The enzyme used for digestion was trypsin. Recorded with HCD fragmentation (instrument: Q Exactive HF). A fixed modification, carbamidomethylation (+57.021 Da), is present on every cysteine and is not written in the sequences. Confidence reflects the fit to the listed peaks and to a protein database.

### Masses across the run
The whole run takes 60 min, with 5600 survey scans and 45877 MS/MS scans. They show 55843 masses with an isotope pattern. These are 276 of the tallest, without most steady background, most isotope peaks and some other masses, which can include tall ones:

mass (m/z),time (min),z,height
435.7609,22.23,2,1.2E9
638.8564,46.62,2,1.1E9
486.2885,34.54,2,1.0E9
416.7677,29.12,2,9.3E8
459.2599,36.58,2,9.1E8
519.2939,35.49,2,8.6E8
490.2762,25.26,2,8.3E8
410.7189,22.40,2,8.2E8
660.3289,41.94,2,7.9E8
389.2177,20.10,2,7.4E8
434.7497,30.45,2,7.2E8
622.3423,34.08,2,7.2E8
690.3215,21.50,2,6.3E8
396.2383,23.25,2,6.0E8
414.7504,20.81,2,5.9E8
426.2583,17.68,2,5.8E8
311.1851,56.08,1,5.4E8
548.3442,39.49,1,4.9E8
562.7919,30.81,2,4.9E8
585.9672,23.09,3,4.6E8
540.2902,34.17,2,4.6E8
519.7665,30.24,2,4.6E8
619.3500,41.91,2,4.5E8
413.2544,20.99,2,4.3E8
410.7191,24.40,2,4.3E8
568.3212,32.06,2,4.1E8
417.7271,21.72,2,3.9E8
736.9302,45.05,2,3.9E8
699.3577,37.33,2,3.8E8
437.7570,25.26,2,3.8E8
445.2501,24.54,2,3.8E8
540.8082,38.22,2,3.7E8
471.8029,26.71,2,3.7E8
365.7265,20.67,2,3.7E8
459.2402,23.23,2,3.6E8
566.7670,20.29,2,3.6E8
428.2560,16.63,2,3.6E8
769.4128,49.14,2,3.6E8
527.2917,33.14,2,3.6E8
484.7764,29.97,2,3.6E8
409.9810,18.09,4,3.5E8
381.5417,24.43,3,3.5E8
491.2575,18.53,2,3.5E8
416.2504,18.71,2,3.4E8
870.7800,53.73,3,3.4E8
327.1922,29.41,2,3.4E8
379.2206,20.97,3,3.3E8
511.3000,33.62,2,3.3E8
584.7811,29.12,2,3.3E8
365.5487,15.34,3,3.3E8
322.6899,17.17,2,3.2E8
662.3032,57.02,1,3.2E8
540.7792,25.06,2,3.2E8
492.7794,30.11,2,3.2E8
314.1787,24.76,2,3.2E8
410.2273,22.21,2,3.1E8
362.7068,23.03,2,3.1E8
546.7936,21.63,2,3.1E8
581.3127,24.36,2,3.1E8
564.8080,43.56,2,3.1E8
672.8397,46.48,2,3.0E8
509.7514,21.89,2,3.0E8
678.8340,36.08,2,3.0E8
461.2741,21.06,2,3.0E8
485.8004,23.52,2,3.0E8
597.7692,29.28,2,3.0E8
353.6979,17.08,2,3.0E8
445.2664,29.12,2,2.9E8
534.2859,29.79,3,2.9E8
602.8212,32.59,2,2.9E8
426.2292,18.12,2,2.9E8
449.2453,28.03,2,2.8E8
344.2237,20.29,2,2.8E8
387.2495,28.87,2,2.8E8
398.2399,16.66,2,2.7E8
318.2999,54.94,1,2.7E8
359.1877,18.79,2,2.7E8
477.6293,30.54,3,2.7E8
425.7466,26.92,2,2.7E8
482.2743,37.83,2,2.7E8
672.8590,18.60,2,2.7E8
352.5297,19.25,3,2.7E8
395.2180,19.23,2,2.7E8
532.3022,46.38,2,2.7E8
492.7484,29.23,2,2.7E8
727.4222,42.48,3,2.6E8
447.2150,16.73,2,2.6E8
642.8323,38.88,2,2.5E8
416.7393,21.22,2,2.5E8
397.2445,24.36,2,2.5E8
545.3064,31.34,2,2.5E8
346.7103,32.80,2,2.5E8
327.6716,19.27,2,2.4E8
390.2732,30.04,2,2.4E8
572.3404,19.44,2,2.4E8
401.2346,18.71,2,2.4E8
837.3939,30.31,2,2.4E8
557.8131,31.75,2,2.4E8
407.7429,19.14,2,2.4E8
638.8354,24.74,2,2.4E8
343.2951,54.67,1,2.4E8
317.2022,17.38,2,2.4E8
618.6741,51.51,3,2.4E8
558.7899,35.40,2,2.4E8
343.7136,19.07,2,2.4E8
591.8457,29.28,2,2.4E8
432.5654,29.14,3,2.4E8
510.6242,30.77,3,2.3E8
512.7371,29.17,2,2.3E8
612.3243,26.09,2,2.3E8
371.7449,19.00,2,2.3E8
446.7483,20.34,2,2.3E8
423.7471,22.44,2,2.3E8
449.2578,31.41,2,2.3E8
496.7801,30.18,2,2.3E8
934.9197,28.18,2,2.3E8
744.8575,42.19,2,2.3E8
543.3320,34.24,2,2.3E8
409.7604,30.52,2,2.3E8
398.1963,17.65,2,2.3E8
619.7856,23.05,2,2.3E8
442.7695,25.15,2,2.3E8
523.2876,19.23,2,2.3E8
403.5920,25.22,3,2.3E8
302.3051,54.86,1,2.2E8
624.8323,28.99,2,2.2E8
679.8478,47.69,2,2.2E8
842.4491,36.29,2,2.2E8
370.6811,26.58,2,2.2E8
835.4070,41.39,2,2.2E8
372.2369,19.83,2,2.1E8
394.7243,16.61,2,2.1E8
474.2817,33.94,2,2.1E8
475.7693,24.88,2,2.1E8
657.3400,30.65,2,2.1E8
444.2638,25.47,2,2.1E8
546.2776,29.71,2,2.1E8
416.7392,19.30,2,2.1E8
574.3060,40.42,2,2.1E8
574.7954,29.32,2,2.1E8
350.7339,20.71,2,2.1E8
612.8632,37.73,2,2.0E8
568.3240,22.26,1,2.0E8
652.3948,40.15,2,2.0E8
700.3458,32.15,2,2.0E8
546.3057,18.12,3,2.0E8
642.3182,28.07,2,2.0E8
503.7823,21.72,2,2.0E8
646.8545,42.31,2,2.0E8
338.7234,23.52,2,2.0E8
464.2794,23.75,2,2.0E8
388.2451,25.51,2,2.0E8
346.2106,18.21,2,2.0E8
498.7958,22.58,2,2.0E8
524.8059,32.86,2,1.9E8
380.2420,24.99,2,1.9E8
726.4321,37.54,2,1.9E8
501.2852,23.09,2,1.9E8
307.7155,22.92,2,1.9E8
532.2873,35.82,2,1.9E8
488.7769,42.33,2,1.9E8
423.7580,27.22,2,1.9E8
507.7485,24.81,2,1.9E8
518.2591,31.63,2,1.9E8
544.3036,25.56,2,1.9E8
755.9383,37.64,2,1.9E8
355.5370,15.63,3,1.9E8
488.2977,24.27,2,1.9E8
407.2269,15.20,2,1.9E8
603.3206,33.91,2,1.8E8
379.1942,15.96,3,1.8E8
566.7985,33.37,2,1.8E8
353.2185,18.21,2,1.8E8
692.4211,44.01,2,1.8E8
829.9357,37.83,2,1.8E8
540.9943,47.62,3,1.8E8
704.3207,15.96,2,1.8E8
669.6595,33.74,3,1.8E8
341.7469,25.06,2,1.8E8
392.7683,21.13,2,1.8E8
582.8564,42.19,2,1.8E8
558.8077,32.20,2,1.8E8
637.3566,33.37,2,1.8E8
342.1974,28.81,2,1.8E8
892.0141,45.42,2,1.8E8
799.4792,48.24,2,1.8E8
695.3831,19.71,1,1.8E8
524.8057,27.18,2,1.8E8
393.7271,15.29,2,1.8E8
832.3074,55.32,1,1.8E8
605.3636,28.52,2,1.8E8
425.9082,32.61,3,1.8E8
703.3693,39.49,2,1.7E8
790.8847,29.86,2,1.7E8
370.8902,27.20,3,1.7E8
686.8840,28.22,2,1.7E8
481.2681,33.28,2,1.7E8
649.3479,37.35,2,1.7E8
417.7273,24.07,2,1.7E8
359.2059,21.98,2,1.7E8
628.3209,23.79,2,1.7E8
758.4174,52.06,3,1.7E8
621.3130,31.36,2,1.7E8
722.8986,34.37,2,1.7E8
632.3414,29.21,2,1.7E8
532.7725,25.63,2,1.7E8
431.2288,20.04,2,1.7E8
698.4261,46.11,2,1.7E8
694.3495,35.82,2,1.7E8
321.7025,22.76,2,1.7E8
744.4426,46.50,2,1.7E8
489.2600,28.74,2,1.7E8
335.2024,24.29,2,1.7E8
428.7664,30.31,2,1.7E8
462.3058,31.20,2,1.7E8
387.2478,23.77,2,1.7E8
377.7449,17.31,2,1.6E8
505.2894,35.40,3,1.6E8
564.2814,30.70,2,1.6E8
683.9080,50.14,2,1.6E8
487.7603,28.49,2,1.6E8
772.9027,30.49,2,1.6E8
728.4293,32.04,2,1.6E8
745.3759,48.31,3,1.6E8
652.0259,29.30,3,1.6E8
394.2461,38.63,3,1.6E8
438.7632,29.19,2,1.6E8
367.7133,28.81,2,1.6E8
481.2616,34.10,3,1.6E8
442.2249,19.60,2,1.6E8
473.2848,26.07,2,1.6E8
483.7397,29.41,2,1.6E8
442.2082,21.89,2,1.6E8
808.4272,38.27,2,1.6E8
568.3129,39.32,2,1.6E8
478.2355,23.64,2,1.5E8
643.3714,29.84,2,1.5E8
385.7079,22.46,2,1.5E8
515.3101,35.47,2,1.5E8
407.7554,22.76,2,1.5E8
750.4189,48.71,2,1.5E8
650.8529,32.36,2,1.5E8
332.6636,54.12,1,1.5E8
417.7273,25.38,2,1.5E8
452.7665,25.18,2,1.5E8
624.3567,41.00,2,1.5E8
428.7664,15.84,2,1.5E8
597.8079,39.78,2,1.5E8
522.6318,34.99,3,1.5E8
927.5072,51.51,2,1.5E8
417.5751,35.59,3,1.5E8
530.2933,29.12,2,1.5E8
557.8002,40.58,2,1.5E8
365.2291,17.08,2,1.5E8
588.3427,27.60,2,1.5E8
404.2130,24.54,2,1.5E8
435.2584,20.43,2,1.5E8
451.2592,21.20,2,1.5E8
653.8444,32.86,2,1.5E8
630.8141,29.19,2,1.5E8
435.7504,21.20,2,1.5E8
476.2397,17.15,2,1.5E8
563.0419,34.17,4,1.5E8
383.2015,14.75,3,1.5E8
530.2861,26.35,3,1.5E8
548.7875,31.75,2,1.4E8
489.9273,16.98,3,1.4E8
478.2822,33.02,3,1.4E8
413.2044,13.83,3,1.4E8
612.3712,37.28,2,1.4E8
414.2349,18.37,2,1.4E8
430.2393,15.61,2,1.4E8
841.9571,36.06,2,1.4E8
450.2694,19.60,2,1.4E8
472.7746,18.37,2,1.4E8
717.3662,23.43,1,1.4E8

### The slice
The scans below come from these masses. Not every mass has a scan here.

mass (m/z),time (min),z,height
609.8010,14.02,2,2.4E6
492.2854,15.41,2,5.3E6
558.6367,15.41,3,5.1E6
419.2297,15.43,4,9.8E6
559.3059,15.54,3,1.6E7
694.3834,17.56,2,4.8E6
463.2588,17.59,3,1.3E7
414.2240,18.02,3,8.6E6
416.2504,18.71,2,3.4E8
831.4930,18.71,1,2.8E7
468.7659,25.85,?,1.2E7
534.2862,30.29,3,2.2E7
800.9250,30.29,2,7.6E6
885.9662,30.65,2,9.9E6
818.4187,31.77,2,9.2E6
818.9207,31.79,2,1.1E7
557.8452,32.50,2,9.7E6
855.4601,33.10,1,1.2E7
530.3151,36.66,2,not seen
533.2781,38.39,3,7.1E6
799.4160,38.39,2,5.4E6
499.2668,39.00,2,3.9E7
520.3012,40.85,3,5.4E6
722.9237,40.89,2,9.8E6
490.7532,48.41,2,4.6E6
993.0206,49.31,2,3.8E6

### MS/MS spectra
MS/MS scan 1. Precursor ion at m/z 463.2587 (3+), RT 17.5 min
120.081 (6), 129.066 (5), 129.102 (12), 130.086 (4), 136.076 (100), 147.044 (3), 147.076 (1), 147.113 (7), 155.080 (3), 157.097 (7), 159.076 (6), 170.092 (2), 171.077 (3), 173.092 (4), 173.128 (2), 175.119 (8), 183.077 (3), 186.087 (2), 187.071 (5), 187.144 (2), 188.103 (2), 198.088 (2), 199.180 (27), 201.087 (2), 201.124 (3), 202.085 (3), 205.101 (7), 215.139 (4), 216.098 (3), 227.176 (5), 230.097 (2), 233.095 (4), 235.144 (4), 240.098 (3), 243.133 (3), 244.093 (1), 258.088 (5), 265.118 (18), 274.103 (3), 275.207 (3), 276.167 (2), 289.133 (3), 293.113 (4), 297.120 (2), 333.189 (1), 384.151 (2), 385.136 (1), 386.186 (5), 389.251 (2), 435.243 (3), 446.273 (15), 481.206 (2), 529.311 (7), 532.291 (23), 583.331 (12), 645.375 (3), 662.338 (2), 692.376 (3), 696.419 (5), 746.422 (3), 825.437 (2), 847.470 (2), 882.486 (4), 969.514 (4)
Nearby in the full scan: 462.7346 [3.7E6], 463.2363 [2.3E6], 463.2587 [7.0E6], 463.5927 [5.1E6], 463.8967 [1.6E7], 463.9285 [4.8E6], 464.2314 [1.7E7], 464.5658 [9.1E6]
Marked peaks: {"147.113": "y1", "275.207": "y2", "435.243": "y3", "532.291": "y4", "645.375": "y5", "746.422": "y6", "847.470": "y7", "227.176": "b2", "129.102": "y1-H2O", "130.086": "y1-NH3", "199.180": "a2"}
Candidates, best first:
1. LIEANTTIPCKK: 99%

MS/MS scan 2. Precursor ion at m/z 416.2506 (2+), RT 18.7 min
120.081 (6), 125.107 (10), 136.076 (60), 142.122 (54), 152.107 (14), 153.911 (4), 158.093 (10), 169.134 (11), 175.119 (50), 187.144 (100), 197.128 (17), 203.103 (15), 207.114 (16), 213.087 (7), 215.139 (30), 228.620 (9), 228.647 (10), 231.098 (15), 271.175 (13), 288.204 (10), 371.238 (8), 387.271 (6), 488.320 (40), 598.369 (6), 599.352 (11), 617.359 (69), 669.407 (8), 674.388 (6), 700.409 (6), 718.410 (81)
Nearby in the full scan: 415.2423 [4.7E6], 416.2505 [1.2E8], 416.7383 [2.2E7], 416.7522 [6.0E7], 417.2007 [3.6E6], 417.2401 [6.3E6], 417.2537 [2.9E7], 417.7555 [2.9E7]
Marked peaks: {"175.119": "y1", "288.204": "y2", "387.271": "y3", "488.320": "y4", "617.359": "y5", "718.410": "y6", "215.139": "b2", "158.093": "y1-NH3", "271.175": "y2-NH3", "599.352": "y5-H2O", "700.409": "y6-H2O", "197.128": "b2-H2O", "187.144": "a2", "203.103": "internal TE-CO", "213.087": "internal TE-H2O", "231.098": "internal TE"}
Candidates, best first:
1. ITETVLR: 99%

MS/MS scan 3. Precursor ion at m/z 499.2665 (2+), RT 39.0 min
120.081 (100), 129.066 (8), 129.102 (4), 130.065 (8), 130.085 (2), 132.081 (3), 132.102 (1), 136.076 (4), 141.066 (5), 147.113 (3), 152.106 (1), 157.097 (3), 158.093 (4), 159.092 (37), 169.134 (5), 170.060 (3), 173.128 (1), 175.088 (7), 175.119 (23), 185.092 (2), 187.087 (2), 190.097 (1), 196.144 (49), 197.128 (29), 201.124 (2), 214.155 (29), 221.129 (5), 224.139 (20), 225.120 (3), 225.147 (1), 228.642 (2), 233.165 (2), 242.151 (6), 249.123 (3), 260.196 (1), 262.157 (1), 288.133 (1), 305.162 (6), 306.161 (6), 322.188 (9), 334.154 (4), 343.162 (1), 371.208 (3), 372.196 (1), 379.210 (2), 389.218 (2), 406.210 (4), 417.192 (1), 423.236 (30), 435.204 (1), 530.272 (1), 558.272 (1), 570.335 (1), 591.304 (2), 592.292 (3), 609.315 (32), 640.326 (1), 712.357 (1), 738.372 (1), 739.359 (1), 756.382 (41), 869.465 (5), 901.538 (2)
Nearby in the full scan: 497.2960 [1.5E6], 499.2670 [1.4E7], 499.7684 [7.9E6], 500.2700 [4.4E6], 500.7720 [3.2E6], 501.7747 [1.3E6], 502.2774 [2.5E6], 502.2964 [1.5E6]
Marked peaks: {"175.119": "y1", "322.188": "y2", "423.236": "y3", "609.315": "y4", "305.162": "y4^2+", "756.382": "y5", "869.465": "y6", "242.151": "b2", "389.218": "b3", "158.093": "y1-NH3", "406.210": "y3-NH3", "591.304": "y4-H2O", "592.292": "y4-NH3", "738.372": "y5-H2O", "739.359": "y5-NH3", "224.139": "b2-H2O", "225.120": "b2-NH3", "371.208": "b3-H2O", "372.196": "b3-NH3", "558.272": "b4-NH3", "214.155": "a2", "221.129": "internal TF-CO", "249.123": "internal TF", "288.133": "internal WT", "306.161": "internal FW-CO", "334.154": "internal FW", "417.192": "internal FWT-H2O", "435.204": "internal FWT", "120.081": "imm. F", "159.092": "imm. W"}
Candidates, best first:
1. QLFWTFR: 99%

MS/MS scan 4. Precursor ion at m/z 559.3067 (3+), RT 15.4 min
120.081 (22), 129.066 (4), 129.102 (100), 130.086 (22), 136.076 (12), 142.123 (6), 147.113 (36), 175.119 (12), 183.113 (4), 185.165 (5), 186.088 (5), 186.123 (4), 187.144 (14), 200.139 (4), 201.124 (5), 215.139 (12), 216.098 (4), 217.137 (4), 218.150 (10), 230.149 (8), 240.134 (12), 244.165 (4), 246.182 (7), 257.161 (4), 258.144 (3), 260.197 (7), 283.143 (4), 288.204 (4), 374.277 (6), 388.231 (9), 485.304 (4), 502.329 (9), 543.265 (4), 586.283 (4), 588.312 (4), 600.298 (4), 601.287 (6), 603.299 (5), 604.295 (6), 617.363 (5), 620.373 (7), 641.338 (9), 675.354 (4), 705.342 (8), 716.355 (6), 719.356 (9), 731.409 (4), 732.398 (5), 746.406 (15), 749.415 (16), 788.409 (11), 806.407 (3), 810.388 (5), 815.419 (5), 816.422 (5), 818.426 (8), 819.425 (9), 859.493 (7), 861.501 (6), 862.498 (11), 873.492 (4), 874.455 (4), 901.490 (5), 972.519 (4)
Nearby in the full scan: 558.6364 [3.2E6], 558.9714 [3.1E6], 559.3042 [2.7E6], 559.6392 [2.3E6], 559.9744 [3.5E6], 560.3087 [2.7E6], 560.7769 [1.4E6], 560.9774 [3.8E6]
Marked peaks: {"147.113": "y1", "246.182": "y2", "374.277": "y3", "502.329": "y4", "617.363": "y5", "746.406": "y6", "859.493": "y7", "215.139": "b2", "716.355": "b6", "815.419": "b7", "129.102": "y1-H2O", "130.086": "y1-NH3", "485.304": "y4-NH3", "187.144": "a2", "816.422": "b7 13C"}
Candidates, best first:
1. ITKEDEVIEDQKVK via the M+2 peak: 99%

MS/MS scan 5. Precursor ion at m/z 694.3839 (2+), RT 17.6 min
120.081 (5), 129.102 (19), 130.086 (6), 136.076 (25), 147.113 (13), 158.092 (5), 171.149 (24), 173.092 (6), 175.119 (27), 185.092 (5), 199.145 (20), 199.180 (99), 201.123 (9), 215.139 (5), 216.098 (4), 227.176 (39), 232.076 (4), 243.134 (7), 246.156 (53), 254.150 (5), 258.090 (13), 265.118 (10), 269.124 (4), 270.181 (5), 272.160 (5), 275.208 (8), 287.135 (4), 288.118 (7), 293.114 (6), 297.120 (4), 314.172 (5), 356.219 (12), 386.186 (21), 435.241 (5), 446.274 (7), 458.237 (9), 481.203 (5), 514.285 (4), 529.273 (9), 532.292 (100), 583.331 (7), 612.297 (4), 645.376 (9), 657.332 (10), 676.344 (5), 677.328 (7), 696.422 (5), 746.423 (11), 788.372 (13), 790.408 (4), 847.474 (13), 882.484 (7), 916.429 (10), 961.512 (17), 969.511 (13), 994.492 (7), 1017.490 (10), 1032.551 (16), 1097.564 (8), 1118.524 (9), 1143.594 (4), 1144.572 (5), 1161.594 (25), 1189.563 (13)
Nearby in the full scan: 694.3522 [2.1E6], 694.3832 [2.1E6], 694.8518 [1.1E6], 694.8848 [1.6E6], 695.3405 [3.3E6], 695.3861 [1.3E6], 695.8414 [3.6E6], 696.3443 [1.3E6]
The same neutral mass as scan 1, at another charge and at about the same time. Shared peaks include scan 1's b2, y1, y2, y3, y4, y5, y6 and y7.
Marked peaks: {"147.113": "y1", "275.208": "y2", "435.241": "y3", "532.292": "y4", "645.376": "y5", "746.423": "y6", "847.474": "y7", "961.512": "y8", "1032.551": "y9", "1161.594": "y10", "227.176": "b2", "356.219": "b3", "129.102": "y1-H2O", "130.086": "y1-NH3", "514.285": "y4-H2O", "1144.572": "y10-NH3", "199.180": "a2", "215.139": "internal TI", "216.098": "internal NT", "243.134": "internal IE", "258.090": "internal PC", "269.124": "internal ANT-H2O", "287.135": "internal ANT", "314.172": "internal IEA", "386.186": "internal PCK"}
Candidates, best first:
1. LIEANTTIPCKK: 99%
Another precursor seems to contribute: VVATTQMQAPDAR [z=2] - y1 175.119, b2 199.145, y2 246.156, b3 270.181, y4 458.237, y5 529.273, y6 657.332, y7 788.372, y8 916.429, y10 1118.524, y11 1189.563

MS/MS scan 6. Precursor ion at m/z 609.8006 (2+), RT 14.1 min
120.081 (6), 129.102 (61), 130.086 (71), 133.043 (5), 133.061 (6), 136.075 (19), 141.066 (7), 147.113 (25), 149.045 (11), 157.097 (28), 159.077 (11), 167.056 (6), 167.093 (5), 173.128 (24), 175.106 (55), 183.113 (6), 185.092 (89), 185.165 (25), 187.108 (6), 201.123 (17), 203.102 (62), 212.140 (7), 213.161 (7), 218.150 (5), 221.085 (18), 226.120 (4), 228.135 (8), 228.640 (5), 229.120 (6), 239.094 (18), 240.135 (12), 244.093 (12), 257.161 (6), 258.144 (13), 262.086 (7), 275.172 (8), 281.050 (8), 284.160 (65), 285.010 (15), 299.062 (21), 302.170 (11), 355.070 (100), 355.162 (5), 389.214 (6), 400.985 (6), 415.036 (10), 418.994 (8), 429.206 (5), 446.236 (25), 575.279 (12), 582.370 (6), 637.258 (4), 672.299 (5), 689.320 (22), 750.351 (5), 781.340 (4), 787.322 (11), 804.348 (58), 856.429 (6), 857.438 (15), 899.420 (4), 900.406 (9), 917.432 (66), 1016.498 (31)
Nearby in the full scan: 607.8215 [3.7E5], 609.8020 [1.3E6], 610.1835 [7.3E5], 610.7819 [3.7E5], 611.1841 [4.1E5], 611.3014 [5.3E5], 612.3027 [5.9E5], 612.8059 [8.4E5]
Marked peaks: {"147.113": "y1", "275.172": "y2", "389.214": "y3", "446.236": "y4", "575.279": "y5", "689.320": "y6", "804.348": "y7", "917.432": "y8", "1016.498": "y9", "203.102": "b2", "302.170": "b3", "129.102": "y1-H2O", "130.086": "y1-NH3", "257.161": "y2-H2O", "258.144": "y2-NH3", "429.206": "y4-NH3", "672.299": "y6-NH3", "787.322": "y7-NH3", "899.420": "y8-H2O", "900.406": "y8-NH3", "185.092": "b2-H2O", "284.160": "b3-H2O", "175.106": "a2", "173.128": "internal TV-CO", "183.113": "internal TV-H2O", "185.165": "internal VL-CO", "201.123": "internal TV", "213.161": "internal VL", "229.120": "internal LD", "244.093": "internal NE"}
Candidates, best first:
1. TTVLDNEGNQK: 99%

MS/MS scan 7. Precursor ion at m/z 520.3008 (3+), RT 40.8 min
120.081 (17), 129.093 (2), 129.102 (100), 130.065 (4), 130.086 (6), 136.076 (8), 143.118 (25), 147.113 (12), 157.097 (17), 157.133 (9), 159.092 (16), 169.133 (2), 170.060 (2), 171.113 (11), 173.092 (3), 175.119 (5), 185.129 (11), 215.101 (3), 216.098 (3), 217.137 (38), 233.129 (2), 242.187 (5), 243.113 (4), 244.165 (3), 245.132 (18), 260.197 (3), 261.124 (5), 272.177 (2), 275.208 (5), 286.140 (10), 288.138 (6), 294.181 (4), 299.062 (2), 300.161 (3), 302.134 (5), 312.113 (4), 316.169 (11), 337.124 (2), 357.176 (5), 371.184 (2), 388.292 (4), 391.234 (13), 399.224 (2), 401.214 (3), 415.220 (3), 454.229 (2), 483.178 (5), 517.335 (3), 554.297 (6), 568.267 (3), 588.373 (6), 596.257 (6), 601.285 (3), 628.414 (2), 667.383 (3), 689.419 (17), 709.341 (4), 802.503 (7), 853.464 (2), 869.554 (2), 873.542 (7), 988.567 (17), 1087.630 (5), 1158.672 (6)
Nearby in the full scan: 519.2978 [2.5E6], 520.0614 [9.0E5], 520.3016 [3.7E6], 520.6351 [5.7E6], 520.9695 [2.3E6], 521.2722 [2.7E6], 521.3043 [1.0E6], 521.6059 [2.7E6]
Marked peaks: {"147.113": "y1", "275.208": "y2", "388.292": "y3", "517.335": "y4", "588.373": "y5", "689.419": "y6", "802.503": "y7", "873.542": "y8", "988.567": "y9", "1087.630": "y10", "1158.672": "y11", "157.097": "b2", "288.138": "b3", "130.086": "y1-NH3", "129.102": "a2", "143.118": "internal AV-CO", "157.133": "internal LA-CO", "171.113": "internal AV", "173.092": "internal TA", "185.129": "internal LA", "215.101": "internal VD", "217.137": "internal ML-CO", "242.187": "internal LK", "245.132": "internal ML", "286.140": "internal AVD", "302.134": "internal TAE", "316.169": "internal MLA", "357.176": "internal AVDA", "399.224": "internal LAVD", "415.220": "internal ITAE"}
Candidates, best first:
1. GVMLAVDAITAELKK: 99%

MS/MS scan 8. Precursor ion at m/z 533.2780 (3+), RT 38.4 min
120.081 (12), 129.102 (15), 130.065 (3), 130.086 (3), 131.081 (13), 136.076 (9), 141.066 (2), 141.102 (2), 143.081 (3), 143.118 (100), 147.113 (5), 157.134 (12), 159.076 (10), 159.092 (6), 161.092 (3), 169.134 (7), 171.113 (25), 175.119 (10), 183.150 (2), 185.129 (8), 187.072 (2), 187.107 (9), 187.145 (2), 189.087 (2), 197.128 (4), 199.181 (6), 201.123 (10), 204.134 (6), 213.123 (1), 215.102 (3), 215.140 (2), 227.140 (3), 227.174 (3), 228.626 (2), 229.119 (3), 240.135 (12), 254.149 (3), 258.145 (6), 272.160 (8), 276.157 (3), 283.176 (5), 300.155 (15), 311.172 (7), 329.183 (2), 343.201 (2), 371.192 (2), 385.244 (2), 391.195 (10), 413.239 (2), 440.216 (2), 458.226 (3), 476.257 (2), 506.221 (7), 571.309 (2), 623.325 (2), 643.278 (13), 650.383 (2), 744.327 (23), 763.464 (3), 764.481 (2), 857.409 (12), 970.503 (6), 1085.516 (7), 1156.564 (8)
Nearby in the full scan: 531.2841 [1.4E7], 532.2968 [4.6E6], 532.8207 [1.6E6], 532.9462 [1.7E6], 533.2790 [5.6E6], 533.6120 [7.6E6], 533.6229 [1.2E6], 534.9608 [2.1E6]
Marked peaks: {"175.119": "y1", "391.195": "y3", "506.221": "y4", "643.278": "y5", "744.327": "y6", "857.409": "y7", "970.503": "y8", "1085.516": "y9", "1156.564": "y10", "171.113": "b2", "258.145": "b3", "329.183": "b4", "240.135": "b3-H2O", "311.172": "b4-H2O", "143.118": "a2", "131.081": "internal SA-CO", "141.066": "internal SA-H2O", "157.134": "internal AI-CO", "159.076": "internal SA", "185.129": "internal AI", "187.072": "internal AD", "187.145": "internal LT-CO", "197.128": "internal LT-H2O", "199.181": "internal LL-CO", "201.123": "internal LS", "215.140": "internal LT", "227.174": "internal LL", "229.119": "internal DL", "254.149": "internal LSA-H2O", "272.160": "internal LSA", "300.155": "internal IAD", "371.192": "internal AIAD", "385.244": "internal LSAI", "413.239": "internal IADL"}
Candidates, best first:
1. GLSAIADLLTHDSER: 99%

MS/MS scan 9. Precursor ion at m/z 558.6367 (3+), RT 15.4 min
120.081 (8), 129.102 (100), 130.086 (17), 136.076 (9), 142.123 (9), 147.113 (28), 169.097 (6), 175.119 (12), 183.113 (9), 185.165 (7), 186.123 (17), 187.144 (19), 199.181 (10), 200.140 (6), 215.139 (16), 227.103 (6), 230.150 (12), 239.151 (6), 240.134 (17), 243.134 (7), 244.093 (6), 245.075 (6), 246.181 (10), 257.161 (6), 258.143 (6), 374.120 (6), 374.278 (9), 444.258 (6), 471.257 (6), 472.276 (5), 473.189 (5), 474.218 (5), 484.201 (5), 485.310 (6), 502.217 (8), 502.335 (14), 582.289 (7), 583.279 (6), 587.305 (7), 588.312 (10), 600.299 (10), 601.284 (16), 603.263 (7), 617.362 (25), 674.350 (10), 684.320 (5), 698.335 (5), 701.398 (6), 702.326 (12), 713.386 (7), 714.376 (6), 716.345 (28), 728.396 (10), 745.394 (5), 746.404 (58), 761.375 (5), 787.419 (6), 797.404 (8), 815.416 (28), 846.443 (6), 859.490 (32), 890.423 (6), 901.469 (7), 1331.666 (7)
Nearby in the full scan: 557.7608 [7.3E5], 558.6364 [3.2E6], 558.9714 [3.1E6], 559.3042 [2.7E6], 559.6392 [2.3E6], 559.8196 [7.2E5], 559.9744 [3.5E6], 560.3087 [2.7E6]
Marked peaks: {"147.113": "y1", "246.181": "y2", "374.278": "y3", "502.335": "y4", "617.362": "y5", "746.404": "y6", "859.490": "y7", "1331.666": "y11", "215.139": "b2", "472.276": "b4", "587.305": "b5", "716.345": "b6", "815.416": "b7", "129.102": "y1-H2O", "130.086": "y1-NH3", "485.310": "y4-NH3", "728.396": "y6-H2O", "698.335": "b6-H2O", "797.404": "b7-H2O", "187.144": "a2", "787.419": "a7", "230.150": "internal TK", "240.134": "internal KE-H2O", "243.134": "internal IE", "244.093": "internal DQ", "245.075": "internal ED", "257.161": "internal QK", "258.143": "internal KE", "374.120": "internal EDE", "471.257": "internal DQKV", "473.189": "internal EDEV", "474.218": "internal TKED", "502.217": "internal KEDE"}
Candidates, best first:
1. ITKEDEVIEDQKVK: 99%

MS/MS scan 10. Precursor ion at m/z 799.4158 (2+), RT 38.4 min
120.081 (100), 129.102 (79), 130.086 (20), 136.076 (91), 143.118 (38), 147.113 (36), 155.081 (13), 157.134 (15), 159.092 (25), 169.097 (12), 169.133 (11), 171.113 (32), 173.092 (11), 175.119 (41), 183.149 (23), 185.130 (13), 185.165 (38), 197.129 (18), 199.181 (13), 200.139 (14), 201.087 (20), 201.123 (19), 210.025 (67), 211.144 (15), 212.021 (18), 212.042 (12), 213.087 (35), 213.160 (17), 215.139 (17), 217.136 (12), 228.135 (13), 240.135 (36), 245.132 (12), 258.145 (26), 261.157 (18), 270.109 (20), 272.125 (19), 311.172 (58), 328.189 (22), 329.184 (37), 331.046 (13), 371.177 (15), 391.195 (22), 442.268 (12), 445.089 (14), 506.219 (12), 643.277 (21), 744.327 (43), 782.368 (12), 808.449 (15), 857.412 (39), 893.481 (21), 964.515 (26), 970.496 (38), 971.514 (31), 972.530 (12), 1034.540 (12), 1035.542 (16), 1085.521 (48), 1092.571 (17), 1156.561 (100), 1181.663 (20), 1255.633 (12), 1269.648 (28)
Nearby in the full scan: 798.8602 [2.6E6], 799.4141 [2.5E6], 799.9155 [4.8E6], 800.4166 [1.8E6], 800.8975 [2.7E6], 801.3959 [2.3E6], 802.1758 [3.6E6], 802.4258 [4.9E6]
Same neutral mass as scan 8, in a different charge state and at about the same time. Recurring here: that scan's y3, y4, y5, y6, y7, y8, y9 and y10.
Marked peaks: {"175.119": "y1", "391.195": "y3", "506.219": "y4", "643.277": "y5", "744.327": "y6", "857.412": "y7", "970.496": "y8", "1085.521": "y9", "1156.561": "y10", "1269.648": "y11", "171.113": "b2", "258.145": "b3", "329.184": "b4", "442.268": "b5", "240.135": "b3-H2O", "311.172": "b4-H2O", "143.118": "a2"}
Candidates, best first:
1. GLSAIADLLTHDSER: 99%

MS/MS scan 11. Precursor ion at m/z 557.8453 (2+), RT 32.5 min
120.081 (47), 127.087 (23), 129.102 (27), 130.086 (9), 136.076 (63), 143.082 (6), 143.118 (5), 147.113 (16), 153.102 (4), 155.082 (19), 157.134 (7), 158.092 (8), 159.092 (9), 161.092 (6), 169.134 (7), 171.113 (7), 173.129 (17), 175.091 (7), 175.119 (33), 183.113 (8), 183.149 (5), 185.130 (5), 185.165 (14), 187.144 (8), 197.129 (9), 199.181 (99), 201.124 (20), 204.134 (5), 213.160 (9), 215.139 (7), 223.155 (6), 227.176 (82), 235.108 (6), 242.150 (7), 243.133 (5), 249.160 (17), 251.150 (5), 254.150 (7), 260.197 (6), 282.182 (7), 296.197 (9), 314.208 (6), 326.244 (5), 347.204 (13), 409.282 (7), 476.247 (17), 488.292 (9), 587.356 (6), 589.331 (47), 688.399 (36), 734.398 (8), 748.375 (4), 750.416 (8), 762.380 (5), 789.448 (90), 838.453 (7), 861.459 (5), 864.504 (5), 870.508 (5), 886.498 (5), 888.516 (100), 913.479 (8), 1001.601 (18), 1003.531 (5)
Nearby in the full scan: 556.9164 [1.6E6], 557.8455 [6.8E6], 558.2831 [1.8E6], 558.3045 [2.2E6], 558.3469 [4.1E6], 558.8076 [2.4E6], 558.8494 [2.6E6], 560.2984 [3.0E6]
Marked peaks: {"175.119": "y1", "347.204": "y3", "476.247": "y4", "589.331": "y5", "688.399": "y6", "789.448": "y7", "888.516": "y8", "1001.601": "y9", "227.176": "b2", "326.244": "b3", "158.092": "y1-NH3", "870.508": "y8-H2O", "409.282": "b4-H2O", "199.181": "a2", "173.129": "internal VT-CO", "183.113": "internal VT-H2O", "185.165": "internal LV-CO", "201.124": "internal VT", "213.160": "internal LV", "215.139": "internal LE-CO", "243.133": "internal LE", "296.197": "internal LVT-H2O", "314.208": "internal LVT"}
Candidates, best first:
1. ILVTVLEATR: 99%

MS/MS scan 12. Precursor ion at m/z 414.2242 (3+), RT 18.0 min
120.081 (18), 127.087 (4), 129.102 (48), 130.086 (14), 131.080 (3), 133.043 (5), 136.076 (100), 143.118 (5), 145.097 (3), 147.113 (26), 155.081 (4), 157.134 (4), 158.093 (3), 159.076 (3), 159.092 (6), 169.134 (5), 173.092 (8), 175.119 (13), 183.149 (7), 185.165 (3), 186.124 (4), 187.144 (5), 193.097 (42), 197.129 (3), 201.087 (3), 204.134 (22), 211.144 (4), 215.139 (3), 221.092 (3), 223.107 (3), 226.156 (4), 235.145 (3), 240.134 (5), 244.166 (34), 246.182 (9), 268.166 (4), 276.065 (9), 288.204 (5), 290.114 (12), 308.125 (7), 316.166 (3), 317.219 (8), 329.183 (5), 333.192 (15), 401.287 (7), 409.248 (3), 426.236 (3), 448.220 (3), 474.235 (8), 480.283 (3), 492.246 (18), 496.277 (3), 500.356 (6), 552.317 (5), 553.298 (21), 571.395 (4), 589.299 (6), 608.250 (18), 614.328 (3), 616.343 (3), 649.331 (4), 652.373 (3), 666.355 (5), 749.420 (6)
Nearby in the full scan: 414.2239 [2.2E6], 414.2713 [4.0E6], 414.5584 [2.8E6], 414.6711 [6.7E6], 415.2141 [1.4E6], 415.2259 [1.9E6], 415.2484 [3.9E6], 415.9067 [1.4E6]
Marked peaks: {"147.113": "y1", "246.182": "y2", "409.248": "y3", "496.277": "y4", "553.298": "y5", "652.373": "y6", "749.420": "y7", "201.087": "b2", "329.183": "b3", "492.246": "b4", "589.299": "b5", "129.102": "y1-H2O", "130.086": "y1-NH3", "474.235": "b4-H2O", "173.092": "a2", "290.114": "internal GSY-H2O", "308.125": "internal GSY", "136.076": "imm. Y"}
Candidates, best first:
1. AEKYPVGSYVK: 99%

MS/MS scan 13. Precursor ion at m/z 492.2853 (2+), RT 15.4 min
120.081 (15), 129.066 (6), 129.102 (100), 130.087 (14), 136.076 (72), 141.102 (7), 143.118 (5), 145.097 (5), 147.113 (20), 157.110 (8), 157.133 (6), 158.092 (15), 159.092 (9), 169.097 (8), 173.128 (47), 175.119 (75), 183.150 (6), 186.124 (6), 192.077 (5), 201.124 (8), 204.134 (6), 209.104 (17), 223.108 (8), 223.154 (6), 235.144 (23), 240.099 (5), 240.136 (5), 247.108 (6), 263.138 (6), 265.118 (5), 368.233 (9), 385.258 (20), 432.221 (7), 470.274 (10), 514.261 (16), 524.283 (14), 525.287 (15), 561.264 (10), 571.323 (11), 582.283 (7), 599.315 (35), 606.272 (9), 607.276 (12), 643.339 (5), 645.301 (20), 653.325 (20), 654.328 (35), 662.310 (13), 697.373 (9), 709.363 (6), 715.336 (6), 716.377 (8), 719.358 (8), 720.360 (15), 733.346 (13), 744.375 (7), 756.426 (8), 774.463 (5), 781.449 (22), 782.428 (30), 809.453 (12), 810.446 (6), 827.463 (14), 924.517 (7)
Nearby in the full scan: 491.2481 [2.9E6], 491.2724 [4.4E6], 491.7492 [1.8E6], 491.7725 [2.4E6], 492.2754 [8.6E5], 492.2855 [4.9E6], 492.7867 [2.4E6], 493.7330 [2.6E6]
Marked peaks: {"175.119": "y1", "385.258": "y3", "643.339": "y5", "756.426": "y6", "827.463": "y7", "470.274": "b4", "599.315": "b5", "809.453": "b7", "157.110": "y1-H2O", "158.092": "y1-NH3", "368.233": "y3-NH3", "582.283": "b5-NH3", "571.323": "a5"}
Candidates, best first:
1. RAIEEPLR: 99%

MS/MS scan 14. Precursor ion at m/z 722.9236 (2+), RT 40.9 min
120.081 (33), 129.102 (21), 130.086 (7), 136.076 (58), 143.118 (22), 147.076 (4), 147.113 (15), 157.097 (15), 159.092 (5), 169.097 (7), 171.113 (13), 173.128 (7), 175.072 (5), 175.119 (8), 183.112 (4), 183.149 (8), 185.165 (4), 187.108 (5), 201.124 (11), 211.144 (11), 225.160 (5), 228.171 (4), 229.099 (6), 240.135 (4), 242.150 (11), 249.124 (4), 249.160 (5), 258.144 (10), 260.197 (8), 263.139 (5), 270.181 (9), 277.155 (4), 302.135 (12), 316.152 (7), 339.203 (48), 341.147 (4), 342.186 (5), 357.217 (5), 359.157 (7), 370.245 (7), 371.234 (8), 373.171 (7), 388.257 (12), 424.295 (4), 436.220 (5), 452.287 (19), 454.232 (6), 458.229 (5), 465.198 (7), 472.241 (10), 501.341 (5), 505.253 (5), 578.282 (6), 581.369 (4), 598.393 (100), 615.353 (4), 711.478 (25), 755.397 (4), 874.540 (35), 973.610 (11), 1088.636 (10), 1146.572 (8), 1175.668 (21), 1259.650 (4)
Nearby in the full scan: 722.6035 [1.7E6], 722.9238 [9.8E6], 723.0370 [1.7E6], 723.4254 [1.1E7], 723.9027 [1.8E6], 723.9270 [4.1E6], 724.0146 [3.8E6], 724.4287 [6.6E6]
Marked peaks: {"147.113": "y1", "260.197": "y2", "388.257": "y3", "501.341": "y4", "598.393": "y5", "711.478": "y6", "874.540": "y7", "973.610": "y8", "1088.636": "y9", "1175.668": "y10", "157.097": "b2", "270.181": "b3", "357.217": "b4", "472.241": "b5", "130.086": "y1-NH3", "370.245": "y3-H2O", "581.369": "y5-NH3", "339.203": "b4-H2O", "454.232": "b5-H2O", "129.102": "a2", "143.118": "internal GI-CO", "171.113": "internal GI", "173.128": "internal IS-CO", "183.112": "internal IS-H2O", "183.149": "internal LP-CO", "201.124": "internal IS", "211.144": "internal LP", "240.135": "internal GIS-H2O", "242.150": "internal LQ", "249.160": "internal YL-CO", "258.144": "internal GIS", "263.139": "internal VY", "277.155": "internal YL", "302.135": "internal SDV", "316.152": "internal ISD", "373.171": "internal GISD", "452.287": "internal LPLQ", "465.198": "internal SDVY", "136.076": "imm. Y"}
Candidates, best first:
1. VGISDVYLPLQIK: 99%
Another precursor seems to contribute: SSYDNPMLIYEVHLGSWR [z=3] - b2 175.072, y1 175.119, y4 505.253, y6 755.397, y9 1146.572, y10 1259.650

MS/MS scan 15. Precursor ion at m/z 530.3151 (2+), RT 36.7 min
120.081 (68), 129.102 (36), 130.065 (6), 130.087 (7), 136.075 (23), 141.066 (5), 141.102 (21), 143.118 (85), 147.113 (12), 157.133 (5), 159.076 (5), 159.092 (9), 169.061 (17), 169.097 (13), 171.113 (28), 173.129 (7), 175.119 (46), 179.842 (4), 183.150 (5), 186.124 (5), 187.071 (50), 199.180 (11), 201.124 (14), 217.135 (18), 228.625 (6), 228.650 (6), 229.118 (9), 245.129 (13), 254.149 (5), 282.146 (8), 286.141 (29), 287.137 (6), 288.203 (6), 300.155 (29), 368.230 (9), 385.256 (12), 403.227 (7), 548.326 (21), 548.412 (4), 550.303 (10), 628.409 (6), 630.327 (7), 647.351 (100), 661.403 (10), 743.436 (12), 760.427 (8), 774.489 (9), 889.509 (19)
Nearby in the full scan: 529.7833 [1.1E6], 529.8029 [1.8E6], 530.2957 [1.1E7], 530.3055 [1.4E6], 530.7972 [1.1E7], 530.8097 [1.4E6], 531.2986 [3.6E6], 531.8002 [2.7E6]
Marked peaks: {"175.119": "y1", "288.203": "y2", "385.256": "y3", "661.403": "y5", "774.489": "y6", "889.509": "y7", "171.113": "b2", "286.141": "b3", "368.230": "y3-NH3", "143.118": "a2", "136.075": "imm. Y"}
Candidates, best first:
1. AVDLLYPIR: 99%

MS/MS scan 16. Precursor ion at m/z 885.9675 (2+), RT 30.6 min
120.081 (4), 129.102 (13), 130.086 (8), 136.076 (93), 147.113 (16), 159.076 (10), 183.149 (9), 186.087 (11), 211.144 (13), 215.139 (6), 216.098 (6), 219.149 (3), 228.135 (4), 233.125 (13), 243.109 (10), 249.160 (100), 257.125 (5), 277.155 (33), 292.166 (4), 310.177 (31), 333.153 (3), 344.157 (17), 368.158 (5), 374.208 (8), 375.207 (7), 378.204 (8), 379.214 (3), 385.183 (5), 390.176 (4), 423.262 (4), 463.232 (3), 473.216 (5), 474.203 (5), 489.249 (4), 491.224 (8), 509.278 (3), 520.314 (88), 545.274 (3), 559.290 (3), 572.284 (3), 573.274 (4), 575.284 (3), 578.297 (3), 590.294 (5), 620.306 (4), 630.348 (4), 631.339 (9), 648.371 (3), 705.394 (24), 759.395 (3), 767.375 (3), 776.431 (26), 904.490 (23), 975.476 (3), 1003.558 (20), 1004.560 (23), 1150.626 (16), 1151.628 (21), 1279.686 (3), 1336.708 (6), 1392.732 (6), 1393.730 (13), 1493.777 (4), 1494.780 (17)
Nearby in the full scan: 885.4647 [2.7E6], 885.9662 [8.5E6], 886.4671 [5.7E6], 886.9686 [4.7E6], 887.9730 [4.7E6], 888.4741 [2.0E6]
Marked peaks: {"147.113": "y1", "310.177": "y2", "423.262": "y3", "520.314": "y4", "648.371": "y5", "705.394": "y6", "776.431": "y7", "904.490": "y8", "1003.558": "y9", "1150.626": "y10", "1392.732": "y13", "1493.777": "y14", "277.155": "b2", "378.204": "b3", "620.306": "b6", "767.375": "b7", "129.102": "y1-H2O", "130.086": "y1-NH3", "292.166": "y2-H2O", "249.160": "a2", "159.076": "internal TG", "183.149": "internal PL-CO", "186.087": "internal GQ", "211.144": "internal PL", "215.139": "internal IT", "216.098": "internal TGG", "228.135": "internal VQ", "243.109": "internal GGQ", "257.125": "internal QAG", "344.157": "internal TGGQ", "374.208": "internal PLY", "385.183": "internal QAGQ", "390.176": "internal GGQF", "120.081": "imm. F", "136.076": "imm. Y", "1004.560": "y9 13C", "1151.628": "y10 13C", "1393.730": "y13 13C", "1494.780": "y14 13C"}
Candidates, best first:
1. YITGGQFVQAGQPLYK via the M+1 peak: 99%

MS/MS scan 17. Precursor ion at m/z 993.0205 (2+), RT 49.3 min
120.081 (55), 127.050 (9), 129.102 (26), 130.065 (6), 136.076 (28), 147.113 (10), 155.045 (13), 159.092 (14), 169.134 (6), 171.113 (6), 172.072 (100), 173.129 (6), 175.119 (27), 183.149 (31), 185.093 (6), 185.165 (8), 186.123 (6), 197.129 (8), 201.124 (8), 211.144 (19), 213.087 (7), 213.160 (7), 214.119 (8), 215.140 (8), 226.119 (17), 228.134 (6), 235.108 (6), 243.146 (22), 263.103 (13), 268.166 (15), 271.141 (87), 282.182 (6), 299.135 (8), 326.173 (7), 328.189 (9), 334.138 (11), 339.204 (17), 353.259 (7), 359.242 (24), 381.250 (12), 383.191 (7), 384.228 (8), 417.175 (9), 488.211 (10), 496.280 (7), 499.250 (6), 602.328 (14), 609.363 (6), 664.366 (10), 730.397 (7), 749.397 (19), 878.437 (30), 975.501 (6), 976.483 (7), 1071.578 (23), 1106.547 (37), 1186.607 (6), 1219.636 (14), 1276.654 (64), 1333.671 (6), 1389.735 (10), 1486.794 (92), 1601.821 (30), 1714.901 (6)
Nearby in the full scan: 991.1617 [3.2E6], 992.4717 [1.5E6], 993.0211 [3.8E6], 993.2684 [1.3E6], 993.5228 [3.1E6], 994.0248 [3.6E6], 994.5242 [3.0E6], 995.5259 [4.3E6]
Marked peaks: {"175.119": "y1", "359.242": "y3", "602.328": "y6", "749.397": "y7", "878.437": "y8", "1106.547": "y10", "1219.636": "y11", "1276.654": "y12", "1389.735": "y13", "1486.794": "y14", "1601.821": "y15", "1714.901": "y16", "172.072": "b2", "271.141": "b3", "384.228": "b4", "499.250": "b5", "155.045": "b2-NH3", "243.146": "a3", "171.113": "internal IG", "183.149": "internal PI-CO", "185.093": "internal DP-CO", "185.165": "internal VI-CO", "186.123": "internal NV-CO", "211.144": "internal PI", "213.087": "internal DP", "213.160": "internal VI", "214.119": "internal NV", "268.166": "internal PIG", "326.173": "internal IDP", "328.189": "internal VID", "334.138": "internal EFG", "381.250": "internal PIGL", "383.191": "internal DPIG", "609.363": "internal PIGLID", "120.081": "imm. F"}
Candidates, best first:
1. GNVIDPIGLIDEFGADAIR: 99%

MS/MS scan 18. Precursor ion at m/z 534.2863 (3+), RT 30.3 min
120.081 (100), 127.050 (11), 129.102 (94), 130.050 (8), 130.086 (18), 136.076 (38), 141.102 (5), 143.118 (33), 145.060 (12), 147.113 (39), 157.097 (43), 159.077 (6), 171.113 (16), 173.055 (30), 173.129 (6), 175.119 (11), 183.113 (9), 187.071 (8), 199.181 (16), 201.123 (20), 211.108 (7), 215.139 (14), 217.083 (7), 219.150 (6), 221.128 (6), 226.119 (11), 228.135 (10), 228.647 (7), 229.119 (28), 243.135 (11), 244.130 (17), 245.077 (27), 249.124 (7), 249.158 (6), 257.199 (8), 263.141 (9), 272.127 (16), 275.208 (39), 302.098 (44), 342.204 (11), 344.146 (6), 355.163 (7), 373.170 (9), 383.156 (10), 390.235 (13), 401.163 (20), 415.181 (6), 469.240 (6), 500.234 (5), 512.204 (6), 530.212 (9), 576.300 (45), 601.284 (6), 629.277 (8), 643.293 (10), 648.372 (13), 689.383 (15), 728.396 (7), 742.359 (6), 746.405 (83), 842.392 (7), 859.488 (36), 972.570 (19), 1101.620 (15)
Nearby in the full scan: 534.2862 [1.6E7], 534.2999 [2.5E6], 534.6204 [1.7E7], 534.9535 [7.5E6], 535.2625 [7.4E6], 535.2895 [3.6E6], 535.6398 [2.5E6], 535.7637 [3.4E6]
Marked peaks: {"147.113": "y1", "275.208": "y2", "390.235": "y3", "576.300": "y5", "689.383": "y6", "746.405": "y7", "859.488": "y8", "972.570": "y9", "1101.620": "y10", "157.097": "b2", "272.127": "b3", "401.163": "b4", "500.234": "b5", "629.277": "b6", "742.359": "b7", "130.086": "y1-NH3", "257.199": "y2-H2O", "728.396": "y7-H2O", "383.156": "b4-H2O", "129.102": "a2", "244.130": "a3", "373.170": "a4", "601.284": "a6", "143.118": "internal LG-CO", "145.060": "internal GD-CO", "159.077": "internal GE-CO", "171.113": "internal LG", "173.055": "internal GD", "187.071": "internal GE", "201.123": "internal EV-CO", "211.108": "internal EV-H2O", "215.139": "internal EI-CO", "217.083": "internal DE-CO", "228.135": "internal GLG", "229.119": "internal EV", "243.135": "internal EI", "245.077": "internal DE", "302.098": "internal GDE", "342.204": "internal VEI", "344.146": "internal DEV", "415.181": "internal LGED"}
Candidates, best first:
1. VGDEVEILGLGEDKK: 99%

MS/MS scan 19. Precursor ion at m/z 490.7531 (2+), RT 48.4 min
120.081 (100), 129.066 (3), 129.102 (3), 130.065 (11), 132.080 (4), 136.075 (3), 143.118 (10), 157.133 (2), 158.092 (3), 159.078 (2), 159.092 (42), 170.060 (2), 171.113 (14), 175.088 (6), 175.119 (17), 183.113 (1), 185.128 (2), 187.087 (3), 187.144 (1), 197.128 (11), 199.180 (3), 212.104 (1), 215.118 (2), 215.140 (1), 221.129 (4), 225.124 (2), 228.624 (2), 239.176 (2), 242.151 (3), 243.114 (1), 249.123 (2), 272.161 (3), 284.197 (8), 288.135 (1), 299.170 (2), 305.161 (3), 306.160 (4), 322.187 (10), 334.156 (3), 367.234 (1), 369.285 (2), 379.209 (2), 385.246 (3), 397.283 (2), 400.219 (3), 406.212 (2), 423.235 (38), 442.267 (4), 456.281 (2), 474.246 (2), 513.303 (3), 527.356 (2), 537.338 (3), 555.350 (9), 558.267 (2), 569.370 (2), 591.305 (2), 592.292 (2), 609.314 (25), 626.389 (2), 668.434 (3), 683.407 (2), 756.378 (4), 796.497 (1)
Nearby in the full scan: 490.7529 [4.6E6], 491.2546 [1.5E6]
Against scan 3, this peptide measures about 17.03 Da lighter. Shared peaks include scan 3's y1, y2, y3, y4, y4^2+ and y5. Shifted by that mass: scan 3's b2 to 225.124.
Marked peaks: {"175.119": "y1", "322.187": "y2", "423.235": "y3", "609.314": "y4", "305.161": "y4^2+", "756.378": "y5", "225.124": "b2", "558.267": "b4", "158.092": "y1-NH3", "406.212": "y3-NH3", "591.305": "y4-H2O", "592.292": "y4-NH3", "197.128": "a2", "221.129": "internal TF-CO", "249.123": "internal TF", "288.135": "internal WT", "306.160": "internal FW-CO", "334.156": "internal FW", "120.081": "imm. F", "159.092": "imm. W"}
Candidates, best first:
1. [-17.0265]-QLFWTFR: 99%

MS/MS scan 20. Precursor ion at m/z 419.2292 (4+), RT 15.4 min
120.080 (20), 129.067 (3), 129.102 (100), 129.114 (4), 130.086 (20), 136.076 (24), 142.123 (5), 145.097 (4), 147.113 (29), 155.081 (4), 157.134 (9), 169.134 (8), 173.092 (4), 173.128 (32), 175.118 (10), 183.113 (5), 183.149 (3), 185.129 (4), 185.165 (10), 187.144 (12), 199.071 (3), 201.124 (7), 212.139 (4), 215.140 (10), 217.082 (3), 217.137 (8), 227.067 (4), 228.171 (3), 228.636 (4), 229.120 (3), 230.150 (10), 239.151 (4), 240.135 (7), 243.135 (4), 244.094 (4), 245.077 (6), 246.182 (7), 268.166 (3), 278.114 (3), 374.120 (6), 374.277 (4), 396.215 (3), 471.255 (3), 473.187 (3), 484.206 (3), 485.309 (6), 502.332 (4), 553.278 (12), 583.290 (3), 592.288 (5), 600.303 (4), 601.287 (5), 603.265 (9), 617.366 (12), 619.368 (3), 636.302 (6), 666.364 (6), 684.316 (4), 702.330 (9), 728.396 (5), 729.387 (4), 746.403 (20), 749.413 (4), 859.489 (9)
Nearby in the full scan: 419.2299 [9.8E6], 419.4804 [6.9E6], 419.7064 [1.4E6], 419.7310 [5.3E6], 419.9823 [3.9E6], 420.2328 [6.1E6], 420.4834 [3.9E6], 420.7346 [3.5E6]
Same neutral mass as scan 9, in a different charge state and at about the same time. Recurring here: that scan's b2, y1, y2, y3, y4, y5, y6 and y7.
Marked peaks: {"147.113": "y1", "246.182": "y2", "374.277": "y3", "502.332": "y4", "617.366": "y5", "746.403": "y6", "859.489": "y7", "215.140": "b2", "129.102": "y1-H2O", "130.086": "y1-NH3", "228.171": "y2-H2O", "485.309": "y4-NH3", "728.396": "y6-H2O", "729.387": "y6-NH3", "187.144": "a2", "374.120": "internal EDE", "471.255": "internal DQKV", "473.187": "internal EDEV"}
Candidates, best first:
1. ITKEDEVIEDQKVK: 99%

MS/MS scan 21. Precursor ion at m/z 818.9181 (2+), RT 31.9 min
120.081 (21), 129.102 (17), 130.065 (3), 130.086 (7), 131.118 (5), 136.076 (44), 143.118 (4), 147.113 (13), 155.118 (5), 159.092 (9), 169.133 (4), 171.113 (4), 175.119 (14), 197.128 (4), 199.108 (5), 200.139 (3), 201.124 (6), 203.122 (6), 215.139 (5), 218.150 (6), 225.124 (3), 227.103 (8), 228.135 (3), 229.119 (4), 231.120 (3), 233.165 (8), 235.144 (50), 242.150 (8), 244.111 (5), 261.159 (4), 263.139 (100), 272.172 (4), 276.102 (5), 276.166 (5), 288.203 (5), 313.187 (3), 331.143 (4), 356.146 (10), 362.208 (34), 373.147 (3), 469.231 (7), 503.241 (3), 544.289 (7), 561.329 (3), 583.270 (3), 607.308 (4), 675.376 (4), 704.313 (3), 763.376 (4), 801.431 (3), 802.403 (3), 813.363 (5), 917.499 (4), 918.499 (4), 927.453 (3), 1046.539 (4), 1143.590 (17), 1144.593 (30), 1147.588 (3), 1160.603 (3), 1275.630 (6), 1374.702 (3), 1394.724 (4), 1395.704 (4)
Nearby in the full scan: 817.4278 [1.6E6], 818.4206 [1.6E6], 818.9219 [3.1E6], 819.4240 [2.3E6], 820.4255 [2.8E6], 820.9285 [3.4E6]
Marked peaks: {"147.113": "y1", "218.150": "y2", "561.329": "y5", "675.376": "y6", "917.499": "y8", "1046.539": "y9", "1143.590": "y10", "263.139": "b2", "362.208": "b3", "129.102": "y1-H2O", "130.086": "y1-NH3", "200.139": "y2-H2O", "201.124": "y2-NH3", "235.144": "a2", "199.108": "internal PE-CO", "227.103": "internal PE", "228.135": "internal IN", "356.146": "internal PEE", "469.231": "internal PEEI", "583.270": "internal PEEIN", "136.076": "imm. Y", "918.499": "y8 13C", "1144.593": "y10 13C"}
Candidates, best first:
1. VYVMPEEINTEIAK via the M+1 peak: 99%

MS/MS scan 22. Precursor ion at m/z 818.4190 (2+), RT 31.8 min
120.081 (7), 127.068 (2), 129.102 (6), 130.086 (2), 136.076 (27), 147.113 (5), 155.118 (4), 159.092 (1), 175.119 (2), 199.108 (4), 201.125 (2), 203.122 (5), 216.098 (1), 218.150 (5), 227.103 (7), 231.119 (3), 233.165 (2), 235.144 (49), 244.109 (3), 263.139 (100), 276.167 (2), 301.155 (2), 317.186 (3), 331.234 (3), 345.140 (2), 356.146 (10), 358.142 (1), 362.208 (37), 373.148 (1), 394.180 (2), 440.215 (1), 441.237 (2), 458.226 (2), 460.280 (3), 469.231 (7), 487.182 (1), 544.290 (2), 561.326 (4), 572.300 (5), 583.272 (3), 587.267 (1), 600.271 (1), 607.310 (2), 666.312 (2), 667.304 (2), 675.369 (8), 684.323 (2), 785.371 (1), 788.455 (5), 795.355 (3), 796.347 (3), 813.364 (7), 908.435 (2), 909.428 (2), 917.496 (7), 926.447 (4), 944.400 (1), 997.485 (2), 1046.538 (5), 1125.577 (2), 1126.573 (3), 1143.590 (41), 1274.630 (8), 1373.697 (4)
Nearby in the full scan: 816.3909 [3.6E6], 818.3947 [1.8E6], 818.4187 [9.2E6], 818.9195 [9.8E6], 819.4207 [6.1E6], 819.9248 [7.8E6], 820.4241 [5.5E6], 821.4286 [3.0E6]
Marked peaks: {"147.113": "y1", "218.150": "y2", "331.234": "y3", "460.280": "y4", "561.326": "y5", "675.369": "y6", "788.455": "y7", "917.496": "y8", "1046.538": "y9", "1143.590": "y10", "572.300": "y10^2+", "1274.630": "y11", "1373.697": "y12", "263.139": "b2", "362.208": "b3", "129.102": "y1-H2O", "130.086": "y1-NH3", "201.125": "y2-NH3", "1125.577": "y10-H2O", "1126.573": "y10-NH3", "235.144": "a2", "199.108": "internal PE-CO", "203.122": "internal VM-CO", "216.098": "internal NT", "227.103": "internal PE", "231.119": "internal VM", "345.140": "internal NTE", "356.146": "internal PEE", "358.142": "internal MPE", "394.180": "internal YVM", "458.226": "internal EINT", "469.231": "internal PEEI", "583.272": "internal PEEIN", "684.323": "internal PEEINT", "136.076": "imm. Y"}
Candidates, best first:
1. VYVMPEEINTEIAK: 99%

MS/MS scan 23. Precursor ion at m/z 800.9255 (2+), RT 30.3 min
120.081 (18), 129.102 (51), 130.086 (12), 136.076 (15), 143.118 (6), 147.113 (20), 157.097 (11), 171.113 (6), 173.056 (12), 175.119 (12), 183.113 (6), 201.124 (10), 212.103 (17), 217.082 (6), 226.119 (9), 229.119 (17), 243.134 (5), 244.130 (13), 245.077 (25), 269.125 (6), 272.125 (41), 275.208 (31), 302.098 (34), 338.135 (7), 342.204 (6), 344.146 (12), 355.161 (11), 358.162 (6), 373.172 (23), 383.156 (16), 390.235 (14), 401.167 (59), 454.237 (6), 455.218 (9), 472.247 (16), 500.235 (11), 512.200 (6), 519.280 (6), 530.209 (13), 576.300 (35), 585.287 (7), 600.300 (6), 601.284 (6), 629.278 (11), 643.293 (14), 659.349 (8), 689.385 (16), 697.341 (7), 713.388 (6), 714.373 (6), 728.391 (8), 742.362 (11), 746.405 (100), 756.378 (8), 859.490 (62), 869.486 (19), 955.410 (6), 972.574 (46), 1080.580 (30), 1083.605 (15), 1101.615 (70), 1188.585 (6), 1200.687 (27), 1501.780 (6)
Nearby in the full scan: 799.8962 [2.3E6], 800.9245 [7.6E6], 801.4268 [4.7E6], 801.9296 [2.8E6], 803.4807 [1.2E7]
The same neutral mass as scan 18, in a different charge state and at about the same time. Shared peaks include scan 18's y2, y3, y5, y6, y7, y8, y9 and y10.
Marked peaks: {"147.113": "y1", "275.208": "y2", "390.235": "y3", "519.280": "y4", "576.300": "y5", "689.385": "y6", "746.405": "y7", "859.490": "y8", "972.574": "y9", "1101.615": "y10", "1200.687": "y11", "1501.780": "y14", "157.097": "b2", "272.125": "b3", "401.167": "b4", "500.235": "b5", "629.278": "b6", "742.362": "b7", "130.086": "y1-NH3", "728.391": "y7-H2O", "1083.605": "y10-H2O", "714.373": "y13-NH3^2+", "383.156": "b4-H2O", "129.102": "a2", "244.130": "a3", "373.172": "a4", "601.284": "a6", "143.118": "internal LG-CO", "171.113": "internal LG", "173.056": "internal GD", "201.124": "internal EV-CO", "217.082": "internal DE-CO", "229.119": "internal EV", "243.134": "internal EI", "245.077": "internal DE", "302.098": "internal GDE", "342.204": "internal VEI", "344.146": "internal DEV", "358.162": "internal EVE"}
Candidates, best first:
1. VGDEVEILGLGEDKK: 99%

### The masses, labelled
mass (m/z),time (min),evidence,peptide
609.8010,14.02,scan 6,TTVLDNEGNQK
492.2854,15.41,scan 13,RAIEEPLR
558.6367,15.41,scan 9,ITKEDEVIEDQKVK
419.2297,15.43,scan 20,ITKEDEVIEDQKVK
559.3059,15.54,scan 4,ITKEDEVIEDQKVK via the M+2 peak
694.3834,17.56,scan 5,LIEANTTIPCKK
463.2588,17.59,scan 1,LIEANTTIPCKK
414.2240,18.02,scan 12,AEKYPVGSYVK
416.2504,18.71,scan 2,ITETVLR
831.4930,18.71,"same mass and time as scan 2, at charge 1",ITETVLR
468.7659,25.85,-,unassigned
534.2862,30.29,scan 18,VGDEVEILGLGEDKK
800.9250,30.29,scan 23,VGDEVEILGLGEDKK
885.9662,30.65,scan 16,YITGGQFVQAGQPLYK via the M+1 peak
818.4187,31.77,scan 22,VYVMPEEINTEIAK
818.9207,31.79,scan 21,VYVMPEEINTEIAK via the M+1 peak
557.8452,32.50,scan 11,ILVTVLEATR
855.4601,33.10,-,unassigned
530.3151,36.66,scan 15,AVDLLYPIR
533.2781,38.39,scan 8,GLSAIADLLTHDSER
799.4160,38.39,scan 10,GLSAIADLLTHDSER
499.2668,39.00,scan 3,QLFWTFR
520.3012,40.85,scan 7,GVMLAVDAITAELKK
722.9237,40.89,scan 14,VGISDVYLPLQIK
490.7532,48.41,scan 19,[-17.0265]-QLFWTFR
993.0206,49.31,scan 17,GNVIDPIGLIDEFGADAIR